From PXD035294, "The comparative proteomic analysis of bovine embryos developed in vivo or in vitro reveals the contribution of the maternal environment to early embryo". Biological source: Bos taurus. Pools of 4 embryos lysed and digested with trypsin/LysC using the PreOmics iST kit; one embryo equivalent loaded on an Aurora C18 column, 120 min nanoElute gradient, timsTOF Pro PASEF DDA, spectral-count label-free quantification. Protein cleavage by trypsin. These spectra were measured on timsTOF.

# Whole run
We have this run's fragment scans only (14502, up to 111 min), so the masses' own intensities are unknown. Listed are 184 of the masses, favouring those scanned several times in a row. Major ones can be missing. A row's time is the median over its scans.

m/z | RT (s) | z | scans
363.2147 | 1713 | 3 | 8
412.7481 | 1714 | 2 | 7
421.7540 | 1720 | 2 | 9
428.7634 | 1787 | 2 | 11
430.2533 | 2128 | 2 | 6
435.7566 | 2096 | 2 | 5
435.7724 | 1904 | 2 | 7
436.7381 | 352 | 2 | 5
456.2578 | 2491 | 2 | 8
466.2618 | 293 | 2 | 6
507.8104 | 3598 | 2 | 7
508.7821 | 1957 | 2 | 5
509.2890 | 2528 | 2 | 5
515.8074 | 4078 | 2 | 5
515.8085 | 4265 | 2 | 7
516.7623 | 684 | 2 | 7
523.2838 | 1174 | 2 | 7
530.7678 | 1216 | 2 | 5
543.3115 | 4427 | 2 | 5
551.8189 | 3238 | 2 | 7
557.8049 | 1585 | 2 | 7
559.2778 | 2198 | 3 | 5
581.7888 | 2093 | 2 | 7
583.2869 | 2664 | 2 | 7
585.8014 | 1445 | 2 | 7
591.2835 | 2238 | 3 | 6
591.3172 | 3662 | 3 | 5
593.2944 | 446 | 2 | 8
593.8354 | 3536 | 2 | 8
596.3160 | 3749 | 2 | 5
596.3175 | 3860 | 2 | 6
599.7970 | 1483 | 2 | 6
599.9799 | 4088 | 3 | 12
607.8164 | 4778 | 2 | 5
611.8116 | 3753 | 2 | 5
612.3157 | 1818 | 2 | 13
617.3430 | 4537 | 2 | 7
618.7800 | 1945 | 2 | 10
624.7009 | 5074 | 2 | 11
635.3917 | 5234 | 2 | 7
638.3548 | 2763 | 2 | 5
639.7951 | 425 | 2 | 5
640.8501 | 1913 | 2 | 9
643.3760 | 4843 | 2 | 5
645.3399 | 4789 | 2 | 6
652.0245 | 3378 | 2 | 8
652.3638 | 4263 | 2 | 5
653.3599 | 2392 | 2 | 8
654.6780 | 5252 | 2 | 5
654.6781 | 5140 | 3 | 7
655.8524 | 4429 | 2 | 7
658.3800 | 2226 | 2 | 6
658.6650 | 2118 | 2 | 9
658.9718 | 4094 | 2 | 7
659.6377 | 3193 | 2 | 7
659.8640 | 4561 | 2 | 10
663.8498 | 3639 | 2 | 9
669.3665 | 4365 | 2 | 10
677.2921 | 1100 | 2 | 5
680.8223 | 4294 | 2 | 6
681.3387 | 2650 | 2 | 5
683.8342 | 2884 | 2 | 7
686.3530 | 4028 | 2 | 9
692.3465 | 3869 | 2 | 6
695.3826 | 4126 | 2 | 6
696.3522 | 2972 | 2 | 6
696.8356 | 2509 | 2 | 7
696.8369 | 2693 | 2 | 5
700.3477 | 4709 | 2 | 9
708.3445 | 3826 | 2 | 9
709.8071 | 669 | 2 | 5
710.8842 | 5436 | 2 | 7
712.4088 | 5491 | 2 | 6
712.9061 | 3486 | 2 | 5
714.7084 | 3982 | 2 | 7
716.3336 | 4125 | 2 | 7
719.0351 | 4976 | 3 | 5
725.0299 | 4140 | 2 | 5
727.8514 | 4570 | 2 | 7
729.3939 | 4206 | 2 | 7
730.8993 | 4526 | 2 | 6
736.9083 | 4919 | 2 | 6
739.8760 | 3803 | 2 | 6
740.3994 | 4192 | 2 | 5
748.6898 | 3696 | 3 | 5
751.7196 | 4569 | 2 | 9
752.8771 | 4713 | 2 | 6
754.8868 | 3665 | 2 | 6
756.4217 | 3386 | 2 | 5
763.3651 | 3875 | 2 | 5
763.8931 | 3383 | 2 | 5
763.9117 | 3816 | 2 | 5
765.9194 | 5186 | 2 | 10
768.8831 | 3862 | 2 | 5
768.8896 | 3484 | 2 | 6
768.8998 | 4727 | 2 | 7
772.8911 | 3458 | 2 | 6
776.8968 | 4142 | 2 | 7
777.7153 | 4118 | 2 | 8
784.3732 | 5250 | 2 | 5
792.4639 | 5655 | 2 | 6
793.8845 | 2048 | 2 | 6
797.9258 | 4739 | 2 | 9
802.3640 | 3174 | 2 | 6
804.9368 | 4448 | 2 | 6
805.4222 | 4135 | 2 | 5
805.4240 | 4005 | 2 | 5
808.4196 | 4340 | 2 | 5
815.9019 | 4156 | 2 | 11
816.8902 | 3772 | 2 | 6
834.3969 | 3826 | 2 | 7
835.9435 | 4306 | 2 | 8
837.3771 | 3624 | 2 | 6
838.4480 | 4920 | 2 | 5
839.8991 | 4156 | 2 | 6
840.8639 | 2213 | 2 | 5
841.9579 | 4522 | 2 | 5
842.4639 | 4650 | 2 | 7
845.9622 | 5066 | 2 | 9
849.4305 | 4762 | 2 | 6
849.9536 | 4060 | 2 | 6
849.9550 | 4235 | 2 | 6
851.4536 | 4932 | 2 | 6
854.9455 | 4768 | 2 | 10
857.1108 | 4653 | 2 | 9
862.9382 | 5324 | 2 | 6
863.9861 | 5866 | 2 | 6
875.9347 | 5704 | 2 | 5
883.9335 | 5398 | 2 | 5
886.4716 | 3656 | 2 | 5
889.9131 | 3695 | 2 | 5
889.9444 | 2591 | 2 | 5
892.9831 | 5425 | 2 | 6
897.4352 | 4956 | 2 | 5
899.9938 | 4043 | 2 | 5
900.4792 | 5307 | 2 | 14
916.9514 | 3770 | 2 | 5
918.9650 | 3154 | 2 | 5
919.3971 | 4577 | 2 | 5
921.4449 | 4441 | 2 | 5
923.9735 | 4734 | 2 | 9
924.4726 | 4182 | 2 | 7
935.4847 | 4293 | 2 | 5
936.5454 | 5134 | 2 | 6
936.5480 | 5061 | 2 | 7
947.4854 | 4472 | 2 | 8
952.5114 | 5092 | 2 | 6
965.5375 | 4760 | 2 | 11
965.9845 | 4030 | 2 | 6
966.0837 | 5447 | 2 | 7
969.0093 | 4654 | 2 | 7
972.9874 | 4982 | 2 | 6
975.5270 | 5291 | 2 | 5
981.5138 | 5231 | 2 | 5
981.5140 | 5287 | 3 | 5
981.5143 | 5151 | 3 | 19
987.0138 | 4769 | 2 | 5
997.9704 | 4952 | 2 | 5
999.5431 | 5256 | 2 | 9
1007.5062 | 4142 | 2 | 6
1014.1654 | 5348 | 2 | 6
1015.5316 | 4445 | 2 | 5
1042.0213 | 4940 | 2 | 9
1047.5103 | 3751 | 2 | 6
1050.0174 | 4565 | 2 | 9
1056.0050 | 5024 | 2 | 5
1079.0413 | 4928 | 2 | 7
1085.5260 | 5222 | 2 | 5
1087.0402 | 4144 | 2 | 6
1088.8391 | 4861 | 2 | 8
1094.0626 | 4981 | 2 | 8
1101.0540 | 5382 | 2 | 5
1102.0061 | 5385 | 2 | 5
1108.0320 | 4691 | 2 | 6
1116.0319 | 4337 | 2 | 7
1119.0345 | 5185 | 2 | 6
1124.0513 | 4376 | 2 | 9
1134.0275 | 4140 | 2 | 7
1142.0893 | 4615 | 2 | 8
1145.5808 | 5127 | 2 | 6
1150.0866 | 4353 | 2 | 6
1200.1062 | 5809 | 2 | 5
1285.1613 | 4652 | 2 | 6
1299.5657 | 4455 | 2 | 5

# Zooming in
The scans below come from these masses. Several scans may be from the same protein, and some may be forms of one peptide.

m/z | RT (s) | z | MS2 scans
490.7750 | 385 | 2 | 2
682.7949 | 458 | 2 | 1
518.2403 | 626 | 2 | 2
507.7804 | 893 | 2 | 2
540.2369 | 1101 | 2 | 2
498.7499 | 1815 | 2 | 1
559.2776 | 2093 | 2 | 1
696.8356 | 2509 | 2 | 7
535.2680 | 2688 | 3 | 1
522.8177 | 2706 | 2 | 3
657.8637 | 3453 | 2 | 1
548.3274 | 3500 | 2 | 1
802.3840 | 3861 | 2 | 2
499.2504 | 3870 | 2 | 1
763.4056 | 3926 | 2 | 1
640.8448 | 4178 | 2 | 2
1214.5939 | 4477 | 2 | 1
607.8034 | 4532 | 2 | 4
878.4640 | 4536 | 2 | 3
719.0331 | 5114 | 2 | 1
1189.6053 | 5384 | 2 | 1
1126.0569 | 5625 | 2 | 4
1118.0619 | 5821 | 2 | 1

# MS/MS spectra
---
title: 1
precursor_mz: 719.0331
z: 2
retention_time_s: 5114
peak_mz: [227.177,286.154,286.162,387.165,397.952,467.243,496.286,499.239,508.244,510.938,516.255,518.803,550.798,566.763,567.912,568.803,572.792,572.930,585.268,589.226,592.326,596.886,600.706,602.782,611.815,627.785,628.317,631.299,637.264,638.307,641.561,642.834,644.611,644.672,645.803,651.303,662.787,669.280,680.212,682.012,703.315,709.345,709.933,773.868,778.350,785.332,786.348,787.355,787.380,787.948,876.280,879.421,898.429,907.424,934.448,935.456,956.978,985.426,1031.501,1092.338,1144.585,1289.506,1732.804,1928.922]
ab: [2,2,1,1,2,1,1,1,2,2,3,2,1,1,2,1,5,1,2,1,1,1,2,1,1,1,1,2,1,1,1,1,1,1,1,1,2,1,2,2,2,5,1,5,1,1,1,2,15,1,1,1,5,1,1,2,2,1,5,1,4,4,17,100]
Proposed peptide: no confident match
Some peaks fit a peptide that may have been co-isolated: LIPVWEASDLPFPSHYQR (3+), giving b2 at 227.18; y6 at 787.38; y7 at 934.45; y8 at 1031.50; y9 at 1144.59; y14 at 1732.80; y16 at 1928.92

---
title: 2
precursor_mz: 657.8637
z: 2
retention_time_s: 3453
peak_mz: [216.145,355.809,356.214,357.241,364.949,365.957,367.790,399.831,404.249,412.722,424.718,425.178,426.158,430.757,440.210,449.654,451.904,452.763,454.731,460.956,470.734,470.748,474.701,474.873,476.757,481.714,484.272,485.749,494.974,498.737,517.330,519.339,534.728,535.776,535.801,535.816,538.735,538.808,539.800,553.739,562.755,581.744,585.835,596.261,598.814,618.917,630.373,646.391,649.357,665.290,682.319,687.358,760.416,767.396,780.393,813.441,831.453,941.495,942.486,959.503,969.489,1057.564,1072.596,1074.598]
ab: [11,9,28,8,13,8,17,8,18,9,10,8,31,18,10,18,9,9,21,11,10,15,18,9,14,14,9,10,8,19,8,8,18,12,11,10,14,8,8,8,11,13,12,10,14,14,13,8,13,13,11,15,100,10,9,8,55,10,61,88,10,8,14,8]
Proposed peptide: ELLQADQLGSLK [0.99]
Explained peaks: y7 at 760.42; y9 at 959.50; y9-NH3 at 942.49; y8 at 831.45; b3 at 356.21; y4 at 404.25; y10 at 1072.60; prec-NH3++ at 649.36; y9-H2O at 941.50; b4 at 484.27; b7-H2O at 780.39; y8-H2O at 813.44; y5 at 517.33

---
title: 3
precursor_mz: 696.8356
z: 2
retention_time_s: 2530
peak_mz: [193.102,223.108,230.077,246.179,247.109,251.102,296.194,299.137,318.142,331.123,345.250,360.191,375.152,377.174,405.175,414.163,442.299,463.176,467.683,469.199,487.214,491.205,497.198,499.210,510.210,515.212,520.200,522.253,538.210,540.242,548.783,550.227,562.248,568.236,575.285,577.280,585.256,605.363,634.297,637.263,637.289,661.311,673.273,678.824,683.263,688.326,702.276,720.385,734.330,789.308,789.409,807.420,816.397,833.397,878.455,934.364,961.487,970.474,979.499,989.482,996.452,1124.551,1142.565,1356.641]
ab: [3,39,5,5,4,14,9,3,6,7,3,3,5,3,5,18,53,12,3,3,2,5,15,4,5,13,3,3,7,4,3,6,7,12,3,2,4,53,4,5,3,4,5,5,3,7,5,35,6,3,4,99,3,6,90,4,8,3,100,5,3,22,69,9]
Proposed peptide: SYYTASDYPVVK [0.99]
Explained peaks: y9 at 979.50; y7 at 807.42; y8 at 878.46; y10 at 1142.57; y4 at 442.30; y5 at 605.36; a2 at 223.11; y6 at 720.39; y10-H2O at 1124.55; b3 at 414.16; b4-H2O at 497.20; b2 at 251.10; b4 at 515.21; int SDYP at 463.18; b5-H2O at 568.24; int PVV at 296.19; y9-H2O at 961.49; prec-NH3++ at 688.33; int TASD at 375.15; b6 at 673.27; y2 at 246.18; y7-H2O at 789.41; y3 at 345.25; int YPV at 360.19; a4 at 487.21

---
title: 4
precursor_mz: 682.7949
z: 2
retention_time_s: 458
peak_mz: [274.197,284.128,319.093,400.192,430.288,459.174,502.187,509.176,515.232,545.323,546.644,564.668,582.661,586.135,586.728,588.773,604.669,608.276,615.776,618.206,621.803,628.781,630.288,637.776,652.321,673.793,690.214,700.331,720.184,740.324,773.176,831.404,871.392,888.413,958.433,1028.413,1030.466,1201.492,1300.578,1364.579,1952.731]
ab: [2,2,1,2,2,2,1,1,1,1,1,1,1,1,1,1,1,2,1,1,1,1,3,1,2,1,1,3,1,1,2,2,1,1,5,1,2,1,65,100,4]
Proposed peptide: [Acetyl]-M[Oxidation]EASGGGGDDRVR [0.90]
Explained peaks: prec at 1364.58; y10-NH3 at 958.43; y6-NH3 at 700.33; y3 at 430.29; y8 at 831.40; y11-NH3++ at 515.23; prec-H2O++ at 673.79; y4 at 545.32; b2 at 319.09; y9-NH3 at 871.39; y9 at 888.41; b12-H2O++ at 586.73

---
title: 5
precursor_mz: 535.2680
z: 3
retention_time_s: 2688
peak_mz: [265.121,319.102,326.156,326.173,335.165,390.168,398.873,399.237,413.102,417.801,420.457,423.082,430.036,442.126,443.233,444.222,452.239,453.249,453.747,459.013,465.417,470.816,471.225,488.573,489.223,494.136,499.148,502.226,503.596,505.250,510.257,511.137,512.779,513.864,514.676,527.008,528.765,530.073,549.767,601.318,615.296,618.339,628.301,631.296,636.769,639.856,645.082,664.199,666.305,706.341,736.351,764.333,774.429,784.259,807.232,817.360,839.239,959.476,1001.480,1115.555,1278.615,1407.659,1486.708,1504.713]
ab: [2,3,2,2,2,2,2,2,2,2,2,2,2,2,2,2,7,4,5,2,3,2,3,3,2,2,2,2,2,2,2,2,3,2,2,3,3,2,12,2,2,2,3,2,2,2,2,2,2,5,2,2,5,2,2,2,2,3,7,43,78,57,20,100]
Proposed peptide: VPEYPDELRC[Carbamidomethyl]GLR [0.99]
Explained peaks: y12 at 1504.71; y10 at 1278.62; y11 at 1407.66; y9 at 1115.56; y12-H2O at 1486.71; y9-NH3++ at 549.77; y8-NH3 at 1001.48; y7++ at 452.24; y6 at 774.43; b12-H2O++ at 706.34; b4-H2O at 471.23; b3 at 326.17; b4 at 489.22; y10-NH3++ at 631.30; y4 at 505.25; y7-H2O++ at 443.23

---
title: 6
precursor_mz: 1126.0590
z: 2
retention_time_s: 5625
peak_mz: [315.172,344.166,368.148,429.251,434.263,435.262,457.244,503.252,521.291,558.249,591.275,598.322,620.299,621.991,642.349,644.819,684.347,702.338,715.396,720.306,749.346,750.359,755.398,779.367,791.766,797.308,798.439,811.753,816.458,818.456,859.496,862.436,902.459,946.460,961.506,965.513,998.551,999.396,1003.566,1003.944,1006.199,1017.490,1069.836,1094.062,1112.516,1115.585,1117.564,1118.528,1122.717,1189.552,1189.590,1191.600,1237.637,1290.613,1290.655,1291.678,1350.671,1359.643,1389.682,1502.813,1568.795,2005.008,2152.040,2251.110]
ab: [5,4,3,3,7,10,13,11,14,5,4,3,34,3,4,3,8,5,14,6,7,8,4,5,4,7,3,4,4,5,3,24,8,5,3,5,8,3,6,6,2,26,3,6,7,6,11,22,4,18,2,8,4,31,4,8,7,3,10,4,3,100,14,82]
Proposed peptide: VM[Oxidation]PLYELVTATDFAYSSTVK [0.99]
Explained peaks: y18 at 2005.01; prec at 2251.11; b5 at 620.30; y12 at 1290.61; y9 at 1017.49; b7 at 862.44; y10 at 1118.53; y5 at 521.29; int PLYELV at 715.40; y19 at 2152.04; b4 at 457.24; prec-NH3++ at 1117.56; int PLYE at 503.25; y13 at 1389.68; y8 at 902.46; y6 at 684.35; b9-CH4SO at 998.55; b6 at 749.35; y4 at 434.26; b10-H2O at 1115.59; prec-CH4SO++ at 1094.06; b3 at 344.17; y7 at 755.40; b8 at 961.51; b7-CH4SO at 798.44; a4 at 429.25; y11 at 1189.59

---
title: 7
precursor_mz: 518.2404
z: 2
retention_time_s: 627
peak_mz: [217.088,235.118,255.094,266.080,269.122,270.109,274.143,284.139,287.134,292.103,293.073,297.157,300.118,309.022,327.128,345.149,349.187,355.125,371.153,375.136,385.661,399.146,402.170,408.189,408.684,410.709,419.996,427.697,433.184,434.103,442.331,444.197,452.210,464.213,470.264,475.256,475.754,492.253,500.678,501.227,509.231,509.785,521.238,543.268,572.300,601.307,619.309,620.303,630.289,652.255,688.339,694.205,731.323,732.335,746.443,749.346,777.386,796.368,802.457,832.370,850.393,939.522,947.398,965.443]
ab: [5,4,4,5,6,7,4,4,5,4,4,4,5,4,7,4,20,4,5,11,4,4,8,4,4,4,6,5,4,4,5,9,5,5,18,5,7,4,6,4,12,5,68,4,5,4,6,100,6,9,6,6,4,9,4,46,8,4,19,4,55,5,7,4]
Proposed peptide: ANTEVGDMAK [0.99]
Explained peaks: y6 at 620.30; y5 at 521.24; y8 at 850.39; y7 at 749.35; y3 at 349.19; prec-H2O++ at 509.23; b3-NH3 at 270.11; b3-H2O at 269.12; b3 at 287.13; y4 at 464.21; b4-NH3 at 399.15

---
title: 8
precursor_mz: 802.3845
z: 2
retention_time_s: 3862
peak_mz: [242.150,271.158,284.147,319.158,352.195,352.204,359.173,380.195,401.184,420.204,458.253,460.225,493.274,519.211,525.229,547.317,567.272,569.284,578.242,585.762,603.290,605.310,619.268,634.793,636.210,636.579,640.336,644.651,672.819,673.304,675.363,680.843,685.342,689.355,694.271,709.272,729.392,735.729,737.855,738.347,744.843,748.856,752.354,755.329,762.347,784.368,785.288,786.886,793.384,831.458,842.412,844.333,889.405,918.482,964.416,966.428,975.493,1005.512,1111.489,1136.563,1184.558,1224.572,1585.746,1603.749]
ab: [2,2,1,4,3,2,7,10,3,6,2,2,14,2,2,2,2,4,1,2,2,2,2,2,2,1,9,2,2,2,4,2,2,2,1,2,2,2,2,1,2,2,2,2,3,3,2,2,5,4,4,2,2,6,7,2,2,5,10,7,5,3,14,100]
Proposed peptide: [Acetyl]-SLHLFSDENVTGDK [0.99]
Explained peaks: prec at 1603.75; b4 at 493.27; b3 at 380.20; y10 at 1111.49; b5 at 640.34; y9 at 964.42; y4 at 420.20; prec-H2O++ at 793.38; b10 at 1184.56; y3 at 319.16; b7 at 842.41; y11 at 1224.57; a3 at 352.20; y7 at 762.35; y13++ at 737.86; b11-NH3++ at 634.79; y12-NH3++ at 672.82

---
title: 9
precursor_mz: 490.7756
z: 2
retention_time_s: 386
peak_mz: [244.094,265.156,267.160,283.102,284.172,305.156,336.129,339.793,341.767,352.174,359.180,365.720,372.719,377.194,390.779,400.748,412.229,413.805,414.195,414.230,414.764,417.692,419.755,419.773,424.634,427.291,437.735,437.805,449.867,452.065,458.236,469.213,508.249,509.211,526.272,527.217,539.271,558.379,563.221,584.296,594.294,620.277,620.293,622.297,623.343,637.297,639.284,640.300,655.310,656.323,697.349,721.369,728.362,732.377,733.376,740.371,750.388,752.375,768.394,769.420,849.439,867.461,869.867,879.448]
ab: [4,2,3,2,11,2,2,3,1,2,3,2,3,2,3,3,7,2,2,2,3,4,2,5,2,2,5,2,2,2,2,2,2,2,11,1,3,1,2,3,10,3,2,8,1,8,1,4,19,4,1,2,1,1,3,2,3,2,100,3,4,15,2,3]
Proposed peptide: IVLENGAHK [0.99]
Explained peaks: y7 at 768.39; y6 at 655.31; y8 at 867.46; y2 at 284.17; y5 at 526.27; y6-H2O at 637.30; y4 at 412.23; y7-H2O at 750.39; int LENG at 414.20

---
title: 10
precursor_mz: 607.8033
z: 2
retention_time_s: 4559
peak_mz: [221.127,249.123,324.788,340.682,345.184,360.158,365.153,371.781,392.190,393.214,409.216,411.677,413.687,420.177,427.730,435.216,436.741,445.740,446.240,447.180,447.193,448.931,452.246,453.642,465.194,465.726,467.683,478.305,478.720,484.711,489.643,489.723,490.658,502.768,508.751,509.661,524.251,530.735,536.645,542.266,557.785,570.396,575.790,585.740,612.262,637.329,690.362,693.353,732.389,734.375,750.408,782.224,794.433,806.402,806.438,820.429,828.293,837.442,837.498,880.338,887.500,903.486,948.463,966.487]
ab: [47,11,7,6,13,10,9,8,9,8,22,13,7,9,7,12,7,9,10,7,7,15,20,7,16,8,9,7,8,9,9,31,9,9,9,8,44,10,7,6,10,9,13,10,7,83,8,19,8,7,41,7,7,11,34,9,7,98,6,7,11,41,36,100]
Proposed peptide: TFESLLDFSR [0.99]
Explained peaks: y8 at 966.49; y7 at 837.44; y5 at 637.33; a2 at 221.13; y4 at 524.25; y6 at 750.41; y8-H2O at 948.46; y3 at 409.22; b4 at 465.19; b7 at 806.40; b2 at 249.12; b3-H2O at 360.16; y7-NH3 at 820.43; y3-NH3 at 392.19; y6-H2O at 732.39; b4-H2O at 447.19

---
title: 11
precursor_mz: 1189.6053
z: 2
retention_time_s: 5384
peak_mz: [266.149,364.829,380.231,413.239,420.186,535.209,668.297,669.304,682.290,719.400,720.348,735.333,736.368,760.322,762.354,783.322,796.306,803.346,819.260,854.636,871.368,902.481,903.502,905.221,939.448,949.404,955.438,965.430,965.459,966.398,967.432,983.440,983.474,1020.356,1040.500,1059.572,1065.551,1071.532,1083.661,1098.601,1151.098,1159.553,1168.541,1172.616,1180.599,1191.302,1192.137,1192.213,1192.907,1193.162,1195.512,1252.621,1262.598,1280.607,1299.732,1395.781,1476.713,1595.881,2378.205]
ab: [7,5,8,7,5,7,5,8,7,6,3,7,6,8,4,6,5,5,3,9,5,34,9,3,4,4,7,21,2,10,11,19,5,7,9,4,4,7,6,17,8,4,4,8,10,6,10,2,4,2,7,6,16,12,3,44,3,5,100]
Proposed peptide: TFQYQDSLPSLPVPSLEESLK [0.90]
Explained peaks: prec at 2378.21; y13 at 1395.78; y8 at 902.48; b8-H2O at 965.43; b8 at 983.44; y10 at 1098.60; b11-H2O at 1262.60; b11 at 1280.61; b8-NH3 at 966.40; prec-H2O++ at 1180.60; int QYQD at 535.21; b6 at 783.32; a11 at 1252.62; int QYQ at 420.19; b5 at 668.30; y15 at 1595.88; y19++ at 1065.55; b13 at 1476.71

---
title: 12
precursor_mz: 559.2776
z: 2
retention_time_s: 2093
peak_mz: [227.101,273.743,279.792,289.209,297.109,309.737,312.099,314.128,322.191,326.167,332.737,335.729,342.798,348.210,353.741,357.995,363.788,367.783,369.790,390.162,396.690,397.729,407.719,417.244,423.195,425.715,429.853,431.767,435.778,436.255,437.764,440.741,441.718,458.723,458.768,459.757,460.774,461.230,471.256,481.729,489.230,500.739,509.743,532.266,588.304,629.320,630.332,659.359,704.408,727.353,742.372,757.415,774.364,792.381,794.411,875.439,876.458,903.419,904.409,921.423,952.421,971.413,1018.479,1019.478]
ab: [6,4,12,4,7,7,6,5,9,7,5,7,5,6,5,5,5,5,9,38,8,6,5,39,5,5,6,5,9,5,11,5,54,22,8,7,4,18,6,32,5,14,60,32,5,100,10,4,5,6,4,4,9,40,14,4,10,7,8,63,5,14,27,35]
Relative to scan 5, this peptide measures about 486.24 Da lighter. The peaks in common include that scan's b3 and b4. Shifted by that mass: that scan's y9 to 629.32 (y5 here), y10 to 792.38 (y6 here), y11 to 921.42 (y7 here), y12 to 1018.48 (y8 here).
Proposed peptide: VPEYPDELR [0.99]
Explained peaks: y5 at 629.32; y7 at 921.42; y8++ at 509.74; y6 at 792.38; y3 at 417.24; int PEY at 390.16; y4 at 532.27; y8 at 1018.48; y8-H2O++ at 500.74; y6-H2O at 774.36; y6++ at 396.69; y7-NH3 at 904.41; y7-H2O at 903.42; b3 at 326.17; int PE at 227.10; b4 at 489.23

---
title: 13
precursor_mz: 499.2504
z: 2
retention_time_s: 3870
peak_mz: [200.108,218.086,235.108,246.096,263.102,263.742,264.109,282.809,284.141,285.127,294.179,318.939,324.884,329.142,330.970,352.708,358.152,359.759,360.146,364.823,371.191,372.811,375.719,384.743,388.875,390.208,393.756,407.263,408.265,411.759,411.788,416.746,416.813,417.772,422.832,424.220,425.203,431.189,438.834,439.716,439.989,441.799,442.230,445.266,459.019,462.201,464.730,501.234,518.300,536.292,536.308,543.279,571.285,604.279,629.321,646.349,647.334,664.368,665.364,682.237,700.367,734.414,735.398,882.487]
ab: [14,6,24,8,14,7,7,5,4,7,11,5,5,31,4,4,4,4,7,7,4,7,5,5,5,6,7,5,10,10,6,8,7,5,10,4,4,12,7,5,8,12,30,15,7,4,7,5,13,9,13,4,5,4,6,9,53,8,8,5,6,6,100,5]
Proposed peptide: DFAQELFK [0.99]
Explained peaks: y6 at 735.40; y5-NH3 at 647.33; int AQEL at 442.23; a2 at 235.11; b2 at 263.10; y4 at 536.31; y4-H2O at 518.30; y2 at 294.18; y5-H2O at 646.35; y5 at 664.37; y3 at 407.26; y7 at 882.49; b4 at 462.20; int QEL at 371.19

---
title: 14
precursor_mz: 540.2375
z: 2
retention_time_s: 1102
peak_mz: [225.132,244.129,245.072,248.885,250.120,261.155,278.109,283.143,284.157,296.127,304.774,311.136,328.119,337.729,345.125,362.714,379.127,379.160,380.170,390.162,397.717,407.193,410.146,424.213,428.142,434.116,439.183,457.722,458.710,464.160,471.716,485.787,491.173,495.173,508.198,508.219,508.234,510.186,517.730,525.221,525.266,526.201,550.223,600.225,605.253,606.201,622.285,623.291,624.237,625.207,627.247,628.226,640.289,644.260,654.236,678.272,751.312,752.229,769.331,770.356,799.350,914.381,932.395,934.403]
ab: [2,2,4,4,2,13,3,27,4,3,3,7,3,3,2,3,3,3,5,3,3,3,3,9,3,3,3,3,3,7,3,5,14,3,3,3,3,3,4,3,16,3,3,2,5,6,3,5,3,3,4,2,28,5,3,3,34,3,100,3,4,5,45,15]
Proposed peptide: FYEDTYNK [0.99]
Explained peaks: y6 at 769.33; y7 at 932.40; y6-H2O at 751.31; y5 at 640.29; a2 at 283.14; y4 at 525.27; y2 at 261.16; y3 at 424.21; b2 at 311.14; y7-H2O at 914.38; y5-H2O at 622.29; int TYN at 379.16; int YN at 278.11; y4-NH3 at 508.23; y3-NH3 at 407.19; y2-NH3 at 244.13

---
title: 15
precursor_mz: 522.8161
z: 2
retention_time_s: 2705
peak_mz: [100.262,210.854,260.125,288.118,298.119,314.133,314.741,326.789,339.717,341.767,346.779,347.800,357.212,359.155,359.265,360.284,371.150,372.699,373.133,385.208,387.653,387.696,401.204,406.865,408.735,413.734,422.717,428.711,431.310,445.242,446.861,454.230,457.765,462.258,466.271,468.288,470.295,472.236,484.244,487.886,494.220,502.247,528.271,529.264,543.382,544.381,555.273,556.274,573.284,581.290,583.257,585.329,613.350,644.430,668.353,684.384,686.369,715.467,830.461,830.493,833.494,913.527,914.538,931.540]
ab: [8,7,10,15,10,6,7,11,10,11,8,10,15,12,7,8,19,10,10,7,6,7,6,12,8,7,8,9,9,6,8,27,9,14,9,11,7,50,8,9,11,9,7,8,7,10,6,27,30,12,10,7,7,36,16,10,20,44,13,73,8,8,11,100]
Proposed peptide: ITDATLAIVK [0.99]
Explained peaks: y9 at 931.54; y8 at 830.49; y7 at 715.47; y6 at 644.43; b7 at 686.37; b7-H2O at 668.35; int ATLA at 357.21; int TDA at 288.12; y9-NH3++ at 457.77; y9++ at 466.27; b5 at 502.25; y9-H2O at 913.53; y3 at 359.27; y5 at 543.38; b4 at 401.20

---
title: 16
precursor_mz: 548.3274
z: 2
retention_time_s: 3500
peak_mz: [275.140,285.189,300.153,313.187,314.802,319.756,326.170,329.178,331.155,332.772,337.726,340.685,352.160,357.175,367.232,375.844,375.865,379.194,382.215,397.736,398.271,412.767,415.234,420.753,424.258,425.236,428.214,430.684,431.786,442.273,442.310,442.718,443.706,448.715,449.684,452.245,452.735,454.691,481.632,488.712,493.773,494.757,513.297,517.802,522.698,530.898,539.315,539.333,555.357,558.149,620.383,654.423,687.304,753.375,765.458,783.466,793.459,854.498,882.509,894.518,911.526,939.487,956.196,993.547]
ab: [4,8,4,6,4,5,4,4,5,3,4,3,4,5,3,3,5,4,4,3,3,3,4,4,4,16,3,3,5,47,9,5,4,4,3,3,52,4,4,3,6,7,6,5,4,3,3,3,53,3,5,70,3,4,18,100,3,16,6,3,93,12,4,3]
Proposed peptide: ALGAEVLPLGR [0.99]
Explained peaks: y7 at 783.47; y9 at 911.53; y6 at 654.42; y5 at 555.36; y4 at 442.27; y7-H2O at 765.46; y8 at 854.50; a4 at 285.19; b4 at 313.19; int GAEV at 357.18; int AEV at 300.15; prec-H2O++ at 539.32

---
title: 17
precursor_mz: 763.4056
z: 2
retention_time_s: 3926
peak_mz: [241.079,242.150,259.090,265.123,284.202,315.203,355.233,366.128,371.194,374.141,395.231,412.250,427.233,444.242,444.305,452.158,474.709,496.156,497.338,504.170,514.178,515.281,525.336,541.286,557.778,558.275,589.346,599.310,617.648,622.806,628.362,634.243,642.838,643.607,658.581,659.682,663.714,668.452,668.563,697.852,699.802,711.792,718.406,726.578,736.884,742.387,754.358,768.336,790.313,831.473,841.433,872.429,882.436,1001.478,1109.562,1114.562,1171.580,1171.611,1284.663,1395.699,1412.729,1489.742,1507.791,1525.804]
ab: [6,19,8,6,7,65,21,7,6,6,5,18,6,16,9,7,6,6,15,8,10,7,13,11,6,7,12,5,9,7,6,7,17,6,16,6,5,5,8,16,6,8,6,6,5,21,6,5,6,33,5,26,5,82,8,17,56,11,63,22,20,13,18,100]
Proposed peptide: LQLGIEEDLAEPAK [0.99]
Explained peaks: prec at 1525.80; y9 at 1001.48; y3 at 315.20; y12 at 1284.66; y11 at 1171.58; y8 at 872.43; y13-NH3 at 1395.70; b3 at 355.23; y13 at 1412.73; b2 at 242.15; b4 at 412.25; y12++ at 642.84; y10 at 1114.56; y4 at 444.24; y13-H2O++ at 697.85; b5 at 525.34; int EE at 259.09; y5 at 515.28; y10++ M+1 at 558.28; y10++ at 557.78; y6 at 628.36; b4-NH3 at 395.23

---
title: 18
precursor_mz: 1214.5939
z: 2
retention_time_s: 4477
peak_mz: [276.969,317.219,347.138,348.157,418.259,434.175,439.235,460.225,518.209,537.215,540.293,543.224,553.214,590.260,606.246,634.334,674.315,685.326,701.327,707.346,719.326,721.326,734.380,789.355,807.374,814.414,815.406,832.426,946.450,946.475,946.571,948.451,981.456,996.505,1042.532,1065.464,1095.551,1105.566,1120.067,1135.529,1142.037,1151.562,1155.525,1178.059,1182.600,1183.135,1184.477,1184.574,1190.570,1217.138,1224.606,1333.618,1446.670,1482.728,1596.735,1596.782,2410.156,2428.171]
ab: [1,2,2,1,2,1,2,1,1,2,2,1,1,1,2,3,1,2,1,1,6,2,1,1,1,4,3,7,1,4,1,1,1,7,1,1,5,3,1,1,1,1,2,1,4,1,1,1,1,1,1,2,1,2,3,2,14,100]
Proposed peptide: AM[Oxidation]QSTALINGMAQVTFNSETAVK [0.99]
Explained peaks: b8 at 832.43; y9 at 996.51; b7 at 719.33; y10 at 1095.55; b8-H2O at 814.41; prec-CH4SO++ at 1182.60; b9 at 946.48; b8-NH3 at 815.41; y21++ at 1105.57; y6 at 634.33; y14 at 1482.73; b13 at 1333.62; y15 at 1596.78; y4 at 418.26; y3 at 317.22; b6 at 606.25; b3 at 347.14; b4 at 434.18; b7-H2O at 701.33

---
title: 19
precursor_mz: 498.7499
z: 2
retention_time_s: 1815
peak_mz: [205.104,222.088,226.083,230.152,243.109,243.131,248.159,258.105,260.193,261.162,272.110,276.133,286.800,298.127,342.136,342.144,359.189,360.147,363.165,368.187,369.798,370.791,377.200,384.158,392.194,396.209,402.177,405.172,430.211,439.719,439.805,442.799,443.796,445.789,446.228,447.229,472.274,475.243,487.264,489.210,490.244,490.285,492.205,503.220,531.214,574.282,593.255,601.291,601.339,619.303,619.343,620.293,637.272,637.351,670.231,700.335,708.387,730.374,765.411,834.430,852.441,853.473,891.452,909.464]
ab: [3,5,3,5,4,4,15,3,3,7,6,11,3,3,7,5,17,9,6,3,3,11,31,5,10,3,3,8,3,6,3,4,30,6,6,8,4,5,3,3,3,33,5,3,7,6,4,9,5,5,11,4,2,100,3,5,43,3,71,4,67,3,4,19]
Proposed peptide: SGSGAFIETK [0.99]
Explained peaks: y5 at 637.35; y7 at 765.41; y8 at 852.44; y6 at 708.39; y4 at 490.29; y3 at 377.20; y9 at 909.46; y3-H2O at 359.19; y2 at 248.16; y5-H2O at 619.34; int GAF at 276.13; b5 at 360.15; b5-H2O at 342.14; y9-H2O++ at 446.23; int SGAF at 363.17; y4-H2O at 472.27; y8-H2O at 834.43; y9-H2O at 891.45; b7 at 620.29; int IE at 243.13; b6-H2O at 489.21

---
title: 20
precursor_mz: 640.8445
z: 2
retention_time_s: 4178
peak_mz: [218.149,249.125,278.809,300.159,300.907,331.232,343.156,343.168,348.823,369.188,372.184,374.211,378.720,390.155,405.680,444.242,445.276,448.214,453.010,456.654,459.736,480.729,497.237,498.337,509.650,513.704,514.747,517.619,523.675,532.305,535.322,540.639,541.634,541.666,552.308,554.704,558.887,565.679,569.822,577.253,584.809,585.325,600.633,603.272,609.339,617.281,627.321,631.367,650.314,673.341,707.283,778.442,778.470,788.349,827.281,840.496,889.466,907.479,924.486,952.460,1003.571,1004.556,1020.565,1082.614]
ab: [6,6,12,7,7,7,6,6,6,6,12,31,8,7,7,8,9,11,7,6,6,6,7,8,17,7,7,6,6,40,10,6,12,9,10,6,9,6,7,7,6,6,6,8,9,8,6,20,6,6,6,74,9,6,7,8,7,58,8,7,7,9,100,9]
Proposed peptide: LM[Oxidation]LEFVSNIAK [0.99]
Explained peaks: y9 at 1020.57; y7 at 778.44; y8 at 907.48; y5 at 532.31; b3 at 374.21; y6 at 631.37; int FVSN at 448.21; y4 at 445.28; y3 at 331.23; y8-H2O at 889.47; y2 at 218.15; b5 at 650.31

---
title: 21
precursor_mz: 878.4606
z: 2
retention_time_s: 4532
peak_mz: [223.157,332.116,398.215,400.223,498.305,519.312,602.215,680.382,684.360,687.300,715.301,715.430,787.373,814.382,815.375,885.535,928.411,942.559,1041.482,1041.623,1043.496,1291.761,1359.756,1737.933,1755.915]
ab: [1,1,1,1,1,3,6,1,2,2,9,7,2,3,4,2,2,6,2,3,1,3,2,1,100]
Proposed peptide: DSFDHLVGGIPVTLSAK [0.99]
Explained peaks: prec at 1755.92; b6 at 715.30; y7 at 715.43; b5 at 602.22; y10 at 942.56; y13 at 1291.76; y11 at 1041.62; y5 at 519.31; b9 at 928.41; y9 at 885.54; b10 at 1041.48

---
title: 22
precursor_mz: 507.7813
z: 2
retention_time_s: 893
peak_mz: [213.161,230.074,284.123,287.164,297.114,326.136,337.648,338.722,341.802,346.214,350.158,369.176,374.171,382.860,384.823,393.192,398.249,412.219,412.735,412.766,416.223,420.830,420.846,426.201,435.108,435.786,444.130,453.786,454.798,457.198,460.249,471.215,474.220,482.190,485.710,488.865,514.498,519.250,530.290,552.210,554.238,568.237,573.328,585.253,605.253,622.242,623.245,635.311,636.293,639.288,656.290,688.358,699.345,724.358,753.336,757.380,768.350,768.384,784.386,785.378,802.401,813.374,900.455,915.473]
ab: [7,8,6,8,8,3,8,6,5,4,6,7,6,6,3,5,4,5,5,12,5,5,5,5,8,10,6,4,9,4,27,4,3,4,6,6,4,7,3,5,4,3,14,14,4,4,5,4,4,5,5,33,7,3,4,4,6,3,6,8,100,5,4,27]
Proposed peptide: VLNDINQAK [0.99]
Explained peaks: y7 at 802.40; y6 at 688.36; y4 at 460.25; y8 at 915.47; y5 at 573.33; int ND at 230.07; y7-NH3 at 785.38; b2 at 213.16; y7-H2O at 784.39; y7-NH3++ at 393.19; y3 at 346.21; int DINQ at 471.22

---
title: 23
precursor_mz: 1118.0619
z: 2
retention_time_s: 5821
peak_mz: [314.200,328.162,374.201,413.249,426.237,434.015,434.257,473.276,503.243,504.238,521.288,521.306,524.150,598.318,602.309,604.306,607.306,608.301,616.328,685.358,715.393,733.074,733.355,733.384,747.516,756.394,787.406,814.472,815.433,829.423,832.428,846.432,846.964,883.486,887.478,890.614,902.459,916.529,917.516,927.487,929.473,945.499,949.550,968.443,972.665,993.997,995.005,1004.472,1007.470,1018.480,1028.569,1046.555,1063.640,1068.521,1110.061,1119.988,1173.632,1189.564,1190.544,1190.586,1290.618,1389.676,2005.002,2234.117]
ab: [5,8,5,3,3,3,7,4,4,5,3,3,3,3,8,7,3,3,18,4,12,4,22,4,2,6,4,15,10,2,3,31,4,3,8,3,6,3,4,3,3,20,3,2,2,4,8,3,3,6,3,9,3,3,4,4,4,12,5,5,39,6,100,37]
Compared with scan 6, this peptide measures about 15.99 Da lighter. The peaks in common include scan 6's y4, y5, y8, y11, y12, y13 and y18. Shifted by that mass: scan 6's b5 to 604.31, b6 to 733.36, b7 to 846.43, b8 to 945.50.
Proposed peptide: VMPLYELVTATDFAYSSTVK [0.99]
Explained peaks: y18 at 2005.00; y12 at 1290.62; b7 at 846.43; b6 at 733.36; b8 at 945.50; int PLYEL at 616.33; int PLYELV at 715.39; y11 at 1189.56; b9 at 1046.56; b3 at 328.16; y4 at 434.26; b5 at 604.31; y8 at 902.46; y13 at 1389.68; int PLY at 374.20; int PLYE at 503.24; y18-H2O++ at 994.00; y5 at 521.29; b8-H2O at 927.49; y19++ at 1068.52

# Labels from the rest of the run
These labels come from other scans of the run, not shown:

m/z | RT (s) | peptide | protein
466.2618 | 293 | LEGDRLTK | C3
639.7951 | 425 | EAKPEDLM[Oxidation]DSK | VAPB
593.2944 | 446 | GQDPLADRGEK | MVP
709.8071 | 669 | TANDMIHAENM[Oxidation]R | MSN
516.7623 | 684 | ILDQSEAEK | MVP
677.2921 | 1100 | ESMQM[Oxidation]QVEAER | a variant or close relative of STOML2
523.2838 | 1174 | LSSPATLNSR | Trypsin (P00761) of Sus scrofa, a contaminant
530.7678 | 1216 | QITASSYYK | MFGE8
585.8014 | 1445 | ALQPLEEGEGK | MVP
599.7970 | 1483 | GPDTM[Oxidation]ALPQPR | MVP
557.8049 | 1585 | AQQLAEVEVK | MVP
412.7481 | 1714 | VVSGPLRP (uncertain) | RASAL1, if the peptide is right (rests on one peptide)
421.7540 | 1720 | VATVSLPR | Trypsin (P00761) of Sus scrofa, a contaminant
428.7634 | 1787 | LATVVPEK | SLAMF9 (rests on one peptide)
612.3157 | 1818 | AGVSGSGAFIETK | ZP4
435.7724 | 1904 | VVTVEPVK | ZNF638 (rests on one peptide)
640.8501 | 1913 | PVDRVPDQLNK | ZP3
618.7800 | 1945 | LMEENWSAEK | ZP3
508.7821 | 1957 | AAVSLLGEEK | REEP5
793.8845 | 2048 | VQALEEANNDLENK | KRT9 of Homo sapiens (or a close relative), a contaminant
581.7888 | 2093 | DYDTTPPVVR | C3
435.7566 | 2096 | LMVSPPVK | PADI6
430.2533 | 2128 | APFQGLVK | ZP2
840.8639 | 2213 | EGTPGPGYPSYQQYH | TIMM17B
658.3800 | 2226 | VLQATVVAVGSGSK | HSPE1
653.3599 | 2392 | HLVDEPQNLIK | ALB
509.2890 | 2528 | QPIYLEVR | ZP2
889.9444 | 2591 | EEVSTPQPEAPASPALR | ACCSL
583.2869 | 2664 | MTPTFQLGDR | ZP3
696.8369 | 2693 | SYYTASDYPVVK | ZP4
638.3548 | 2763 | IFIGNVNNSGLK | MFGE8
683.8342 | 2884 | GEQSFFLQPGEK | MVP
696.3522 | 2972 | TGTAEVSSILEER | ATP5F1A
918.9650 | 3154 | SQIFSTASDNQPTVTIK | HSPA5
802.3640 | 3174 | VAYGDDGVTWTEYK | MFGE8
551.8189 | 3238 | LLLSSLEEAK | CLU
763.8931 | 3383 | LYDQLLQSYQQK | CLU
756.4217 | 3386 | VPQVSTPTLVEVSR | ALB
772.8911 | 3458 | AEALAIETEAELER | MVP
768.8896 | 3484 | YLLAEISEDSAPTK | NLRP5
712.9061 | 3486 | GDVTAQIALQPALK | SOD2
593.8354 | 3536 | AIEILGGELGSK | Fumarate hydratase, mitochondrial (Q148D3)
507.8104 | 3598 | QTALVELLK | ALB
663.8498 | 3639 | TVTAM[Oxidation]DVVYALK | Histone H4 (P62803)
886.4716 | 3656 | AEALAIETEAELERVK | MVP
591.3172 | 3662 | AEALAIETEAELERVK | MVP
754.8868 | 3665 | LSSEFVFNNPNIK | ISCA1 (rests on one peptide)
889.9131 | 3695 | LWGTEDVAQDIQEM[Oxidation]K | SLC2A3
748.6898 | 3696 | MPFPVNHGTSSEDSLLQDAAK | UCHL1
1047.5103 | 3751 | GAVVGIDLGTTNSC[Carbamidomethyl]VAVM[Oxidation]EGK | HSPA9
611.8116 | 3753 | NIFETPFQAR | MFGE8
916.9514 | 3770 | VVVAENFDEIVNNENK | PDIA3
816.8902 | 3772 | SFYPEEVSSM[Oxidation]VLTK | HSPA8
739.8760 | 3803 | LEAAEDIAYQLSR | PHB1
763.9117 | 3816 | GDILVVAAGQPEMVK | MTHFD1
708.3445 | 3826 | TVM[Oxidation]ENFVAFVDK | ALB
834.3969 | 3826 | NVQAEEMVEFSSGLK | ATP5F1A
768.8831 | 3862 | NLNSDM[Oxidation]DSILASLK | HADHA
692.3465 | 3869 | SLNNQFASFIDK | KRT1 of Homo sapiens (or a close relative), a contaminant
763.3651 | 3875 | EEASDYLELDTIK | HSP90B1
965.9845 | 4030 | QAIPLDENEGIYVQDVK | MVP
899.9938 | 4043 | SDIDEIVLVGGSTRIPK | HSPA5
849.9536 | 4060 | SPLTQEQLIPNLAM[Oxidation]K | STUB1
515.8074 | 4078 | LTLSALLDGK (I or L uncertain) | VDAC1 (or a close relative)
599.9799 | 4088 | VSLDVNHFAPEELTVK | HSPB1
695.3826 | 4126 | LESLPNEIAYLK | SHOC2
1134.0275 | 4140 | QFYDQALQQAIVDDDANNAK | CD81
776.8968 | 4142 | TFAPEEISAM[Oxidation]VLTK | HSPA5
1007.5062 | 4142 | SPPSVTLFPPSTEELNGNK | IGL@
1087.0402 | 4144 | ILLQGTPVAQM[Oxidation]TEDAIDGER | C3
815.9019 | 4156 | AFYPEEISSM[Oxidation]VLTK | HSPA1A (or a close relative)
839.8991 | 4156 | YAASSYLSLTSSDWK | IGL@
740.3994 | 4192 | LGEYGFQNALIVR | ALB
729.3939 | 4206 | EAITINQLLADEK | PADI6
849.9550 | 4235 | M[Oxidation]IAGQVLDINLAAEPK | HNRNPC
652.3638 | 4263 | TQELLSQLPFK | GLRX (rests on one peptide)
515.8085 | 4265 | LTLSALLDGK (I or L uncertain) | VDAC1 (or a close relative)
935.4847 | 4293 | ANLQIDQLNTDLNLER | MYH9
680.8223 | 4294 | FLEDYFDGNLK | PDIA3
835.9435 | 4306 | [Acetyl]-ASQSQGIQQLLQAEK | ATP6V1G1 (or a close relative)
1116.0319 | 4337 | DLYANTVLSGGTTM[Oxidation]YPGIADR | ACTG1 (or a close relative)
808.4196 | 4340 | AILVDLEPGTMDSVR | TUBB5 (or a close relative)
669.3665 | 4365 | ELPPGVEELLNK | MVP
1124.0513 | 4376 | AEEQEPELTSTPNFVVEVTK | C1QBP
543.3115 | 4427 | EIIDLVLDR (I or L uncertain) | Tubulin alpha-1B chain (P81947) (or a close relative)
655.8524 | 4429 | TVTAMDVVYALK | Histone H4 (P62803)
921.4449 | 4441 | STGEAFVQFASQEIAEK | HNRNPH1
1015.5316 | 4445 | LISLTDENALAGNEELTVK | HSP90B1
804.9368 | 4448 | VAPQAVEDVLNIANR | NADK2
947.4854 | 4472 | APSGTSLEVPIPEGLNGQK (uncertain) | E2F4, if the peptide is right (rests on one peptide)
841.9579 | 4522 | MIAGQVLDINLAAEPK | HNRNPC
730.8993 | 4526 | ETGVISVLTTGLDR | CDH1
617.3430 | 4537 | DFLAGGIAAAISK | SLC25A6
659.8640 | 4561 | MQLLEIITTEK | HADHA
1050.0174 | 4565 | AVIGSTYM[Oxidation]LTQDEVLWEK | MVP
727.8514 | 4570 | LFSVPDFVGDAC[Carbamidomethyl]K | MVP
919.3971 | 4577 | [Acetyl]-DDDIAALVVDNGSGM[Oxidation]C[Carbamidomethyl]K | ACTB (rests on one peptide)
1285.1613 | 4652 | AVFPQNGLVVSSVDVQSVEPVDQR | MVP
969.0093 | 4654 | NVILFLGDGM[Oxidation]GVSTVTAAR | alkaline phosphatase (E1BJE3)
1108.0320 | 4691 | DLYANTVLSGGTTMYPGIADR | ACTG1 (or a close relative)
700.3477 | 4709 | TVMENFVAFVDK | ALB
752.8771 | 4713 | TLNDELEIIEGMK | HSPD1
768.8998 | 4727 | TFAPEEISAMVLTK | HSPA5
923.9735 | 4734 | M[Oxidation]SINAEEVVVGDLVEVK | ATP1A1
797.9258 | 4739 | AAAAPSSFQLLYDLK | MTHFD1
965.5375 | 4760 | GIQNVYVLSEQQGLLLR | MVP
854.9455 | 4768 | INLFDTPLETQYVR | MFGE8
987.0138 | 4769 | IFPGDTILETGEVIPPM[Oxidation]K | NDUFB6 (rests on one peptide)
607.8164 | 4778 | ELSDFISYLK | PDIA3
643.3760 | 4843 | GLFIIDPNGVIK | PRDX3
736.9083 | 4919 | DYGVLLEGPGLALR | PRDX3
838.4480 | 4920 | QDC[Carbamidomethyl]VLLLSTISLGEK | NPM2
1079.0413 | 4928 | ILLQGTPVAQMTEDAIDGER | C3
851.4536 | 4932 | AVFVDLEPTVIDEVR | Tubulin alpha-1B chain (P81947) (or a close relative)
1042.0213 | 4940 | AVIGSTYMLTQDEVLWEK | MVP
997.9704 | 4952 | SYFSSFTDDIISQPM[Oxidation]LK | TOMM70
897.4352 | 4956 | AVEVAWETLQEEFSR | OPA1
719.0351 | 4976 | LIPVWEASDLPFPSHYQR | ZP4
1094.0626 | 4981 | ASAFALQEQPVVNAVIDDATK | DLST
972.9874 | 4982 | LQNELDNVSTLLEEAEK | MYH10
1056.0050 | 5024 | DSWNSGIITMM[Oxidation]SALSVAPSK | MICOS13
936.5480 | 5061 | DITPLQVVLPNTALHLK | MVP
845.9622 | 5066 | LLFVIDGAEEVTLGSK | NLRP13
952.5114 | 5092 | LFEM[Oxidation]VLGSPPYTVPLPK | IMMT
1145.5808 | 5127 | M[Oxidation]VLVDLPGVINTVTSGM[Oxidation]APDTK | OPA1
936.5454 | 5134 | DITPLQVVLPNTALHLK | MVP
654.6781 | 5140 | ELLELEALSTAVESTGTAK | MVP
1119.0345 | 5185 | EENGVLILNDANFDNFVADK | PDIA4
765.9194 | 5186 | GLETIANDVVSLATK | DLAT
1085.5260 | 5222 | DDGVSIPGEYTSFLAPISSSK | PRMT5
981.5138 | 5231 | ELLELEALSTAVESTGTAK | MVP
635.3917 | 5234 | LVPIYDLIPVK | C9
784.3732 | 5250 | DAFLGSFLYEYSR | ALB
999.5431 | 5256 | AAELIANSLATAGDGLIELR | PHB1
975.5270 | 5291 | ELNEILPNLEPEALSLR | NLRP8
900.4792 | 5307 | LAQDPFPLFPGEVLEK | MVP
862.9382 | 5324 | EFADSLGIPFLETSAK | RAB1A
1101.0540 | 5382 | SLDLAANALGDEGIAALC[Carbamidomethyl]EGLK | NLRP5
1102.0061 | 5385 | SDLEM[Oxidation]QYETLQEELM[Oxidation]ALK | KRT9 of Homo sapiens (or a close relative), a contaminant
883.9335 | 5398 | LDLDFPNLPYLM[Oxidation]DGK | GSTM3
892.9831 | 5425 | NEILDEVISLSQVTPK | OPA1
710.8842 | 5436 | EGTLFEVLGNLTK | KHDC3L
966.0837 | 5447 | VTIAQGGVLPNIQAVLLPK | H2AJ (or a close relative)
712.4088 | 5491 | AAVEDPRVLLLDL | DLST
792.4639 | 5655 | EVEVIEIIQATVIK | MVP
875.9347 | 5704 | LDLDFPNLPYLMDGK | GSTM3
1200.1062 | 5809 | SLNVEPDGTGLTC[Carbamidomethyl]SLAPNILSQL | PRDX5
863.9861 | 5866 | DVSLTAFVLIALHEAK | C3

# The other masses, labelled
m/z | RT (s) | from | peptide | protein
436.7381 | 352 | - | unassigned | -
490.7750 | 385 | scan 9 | IVLENGAHK | CRYZ
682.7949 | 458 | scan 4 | [Acetyl]-M[Oxidation]EASGGGGDDRVR | VAMP8
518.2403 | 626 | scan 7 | ANTEVGDMAK | AK4
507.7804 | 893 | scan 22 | VLNDINQAK | CROT
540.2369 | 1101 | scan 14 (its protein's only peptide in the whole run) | FYEDTYNK | CD9 (rests on one peptide)
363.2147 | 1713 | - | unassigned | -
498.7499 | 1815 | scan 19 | SGSGAFIETK | ZP4
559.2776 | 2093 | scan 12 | VPEYPDELR | ZP4
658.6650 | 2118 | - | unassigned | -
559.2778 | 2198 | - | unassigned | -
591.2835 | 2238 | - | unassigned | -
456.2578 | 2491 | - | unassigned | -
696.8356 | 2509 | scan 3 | SYYTASDYPVVK | ZP4
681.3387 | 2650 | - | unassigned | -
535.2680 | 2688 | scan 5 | VPEYPDELRC[Carbamidomethyl]GLR | ZP4
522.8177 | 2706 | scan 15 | ITDATLAIVK | AGK
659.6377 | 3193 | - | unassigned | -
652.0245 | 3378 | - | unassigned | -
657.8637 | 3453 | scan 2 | ELLQADQLGSLK | NUP133
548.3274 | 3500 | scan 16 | ALGAEVLPLGR | LIPT2
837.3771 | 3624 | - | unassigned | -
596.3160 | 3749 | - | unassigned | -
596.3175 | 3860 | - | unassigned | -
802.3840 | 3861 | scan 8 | [Acetyl]-SLHLFSDENVTGDK | TACC3
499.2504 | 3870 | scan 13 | DFAQELFK | Uterine milk protein (P46201)
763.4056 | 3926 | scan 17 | LQLGIEEDLAEPAK | USP48
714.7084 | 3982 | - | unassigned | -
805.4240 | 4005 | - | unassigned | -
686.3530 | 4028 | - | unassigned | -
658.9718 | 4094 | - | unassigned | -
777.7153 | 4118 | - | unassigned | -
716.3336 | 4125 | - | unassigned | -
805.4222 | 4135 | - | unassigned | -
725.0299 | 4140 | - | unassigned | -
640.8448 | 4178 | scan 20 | LM[Oxidation]LEFVSNIAK | a variant or close relative of COCH
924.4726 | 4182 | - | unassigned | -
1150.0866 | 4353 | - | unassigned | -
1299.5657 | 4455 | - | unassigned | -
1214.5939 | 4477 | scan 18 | AM[Oxidation]QSTALINGMAQVTFNSETAVK | Complement C5 (F1MY85)
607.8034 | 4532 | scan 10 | TFESLLDFSR | HADH
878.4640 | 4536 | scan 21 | DSFDHLVGGIPVTLSAK | Complement C5 (F1MY85)
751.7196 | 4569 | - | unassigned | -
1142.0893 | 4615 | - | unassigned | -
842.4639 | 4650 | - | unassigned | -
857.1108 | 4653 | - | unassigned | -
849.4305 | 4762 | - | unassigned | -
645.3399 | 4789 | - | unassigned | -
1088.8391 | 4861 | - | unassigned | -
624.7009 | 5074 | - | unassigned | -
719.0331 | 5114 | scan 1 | unassigned | -
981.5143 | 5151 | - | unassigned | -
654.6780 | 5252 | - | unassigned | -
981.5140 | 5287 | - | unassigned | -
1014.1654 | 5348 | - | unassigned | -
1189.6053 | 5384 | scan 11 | TFQYQDSLPSLPVPSLEESLK | CROT
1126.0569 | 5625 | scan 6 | VM[Oxidation]PLYELVTATDFAYSSTVK | C8B
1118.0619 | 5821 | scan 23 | VMPLYELVTATDFAYSSTVK | C8B

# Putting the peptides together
- Scans 3, 5, 12 and 19: 4 peptides of Zona pellucida sperm-binding protein 4 (ZP4, Q9BH11). These scans cover residues 26-38, 117-126 and 329-340 of its 534 residues.
- Scans 11 and 22: 2 peptides of Peroxisomal carnitine O-octanoyltransferase (CROT, O19094). These scans cover residues 13-33 and 376-384 of its 612 residues.
- Scans 18 and 21: 2 peptides of Complement C5 (C5, F1MY85). These scans cover residues 286-308 and 377-393 of its 1677 residues.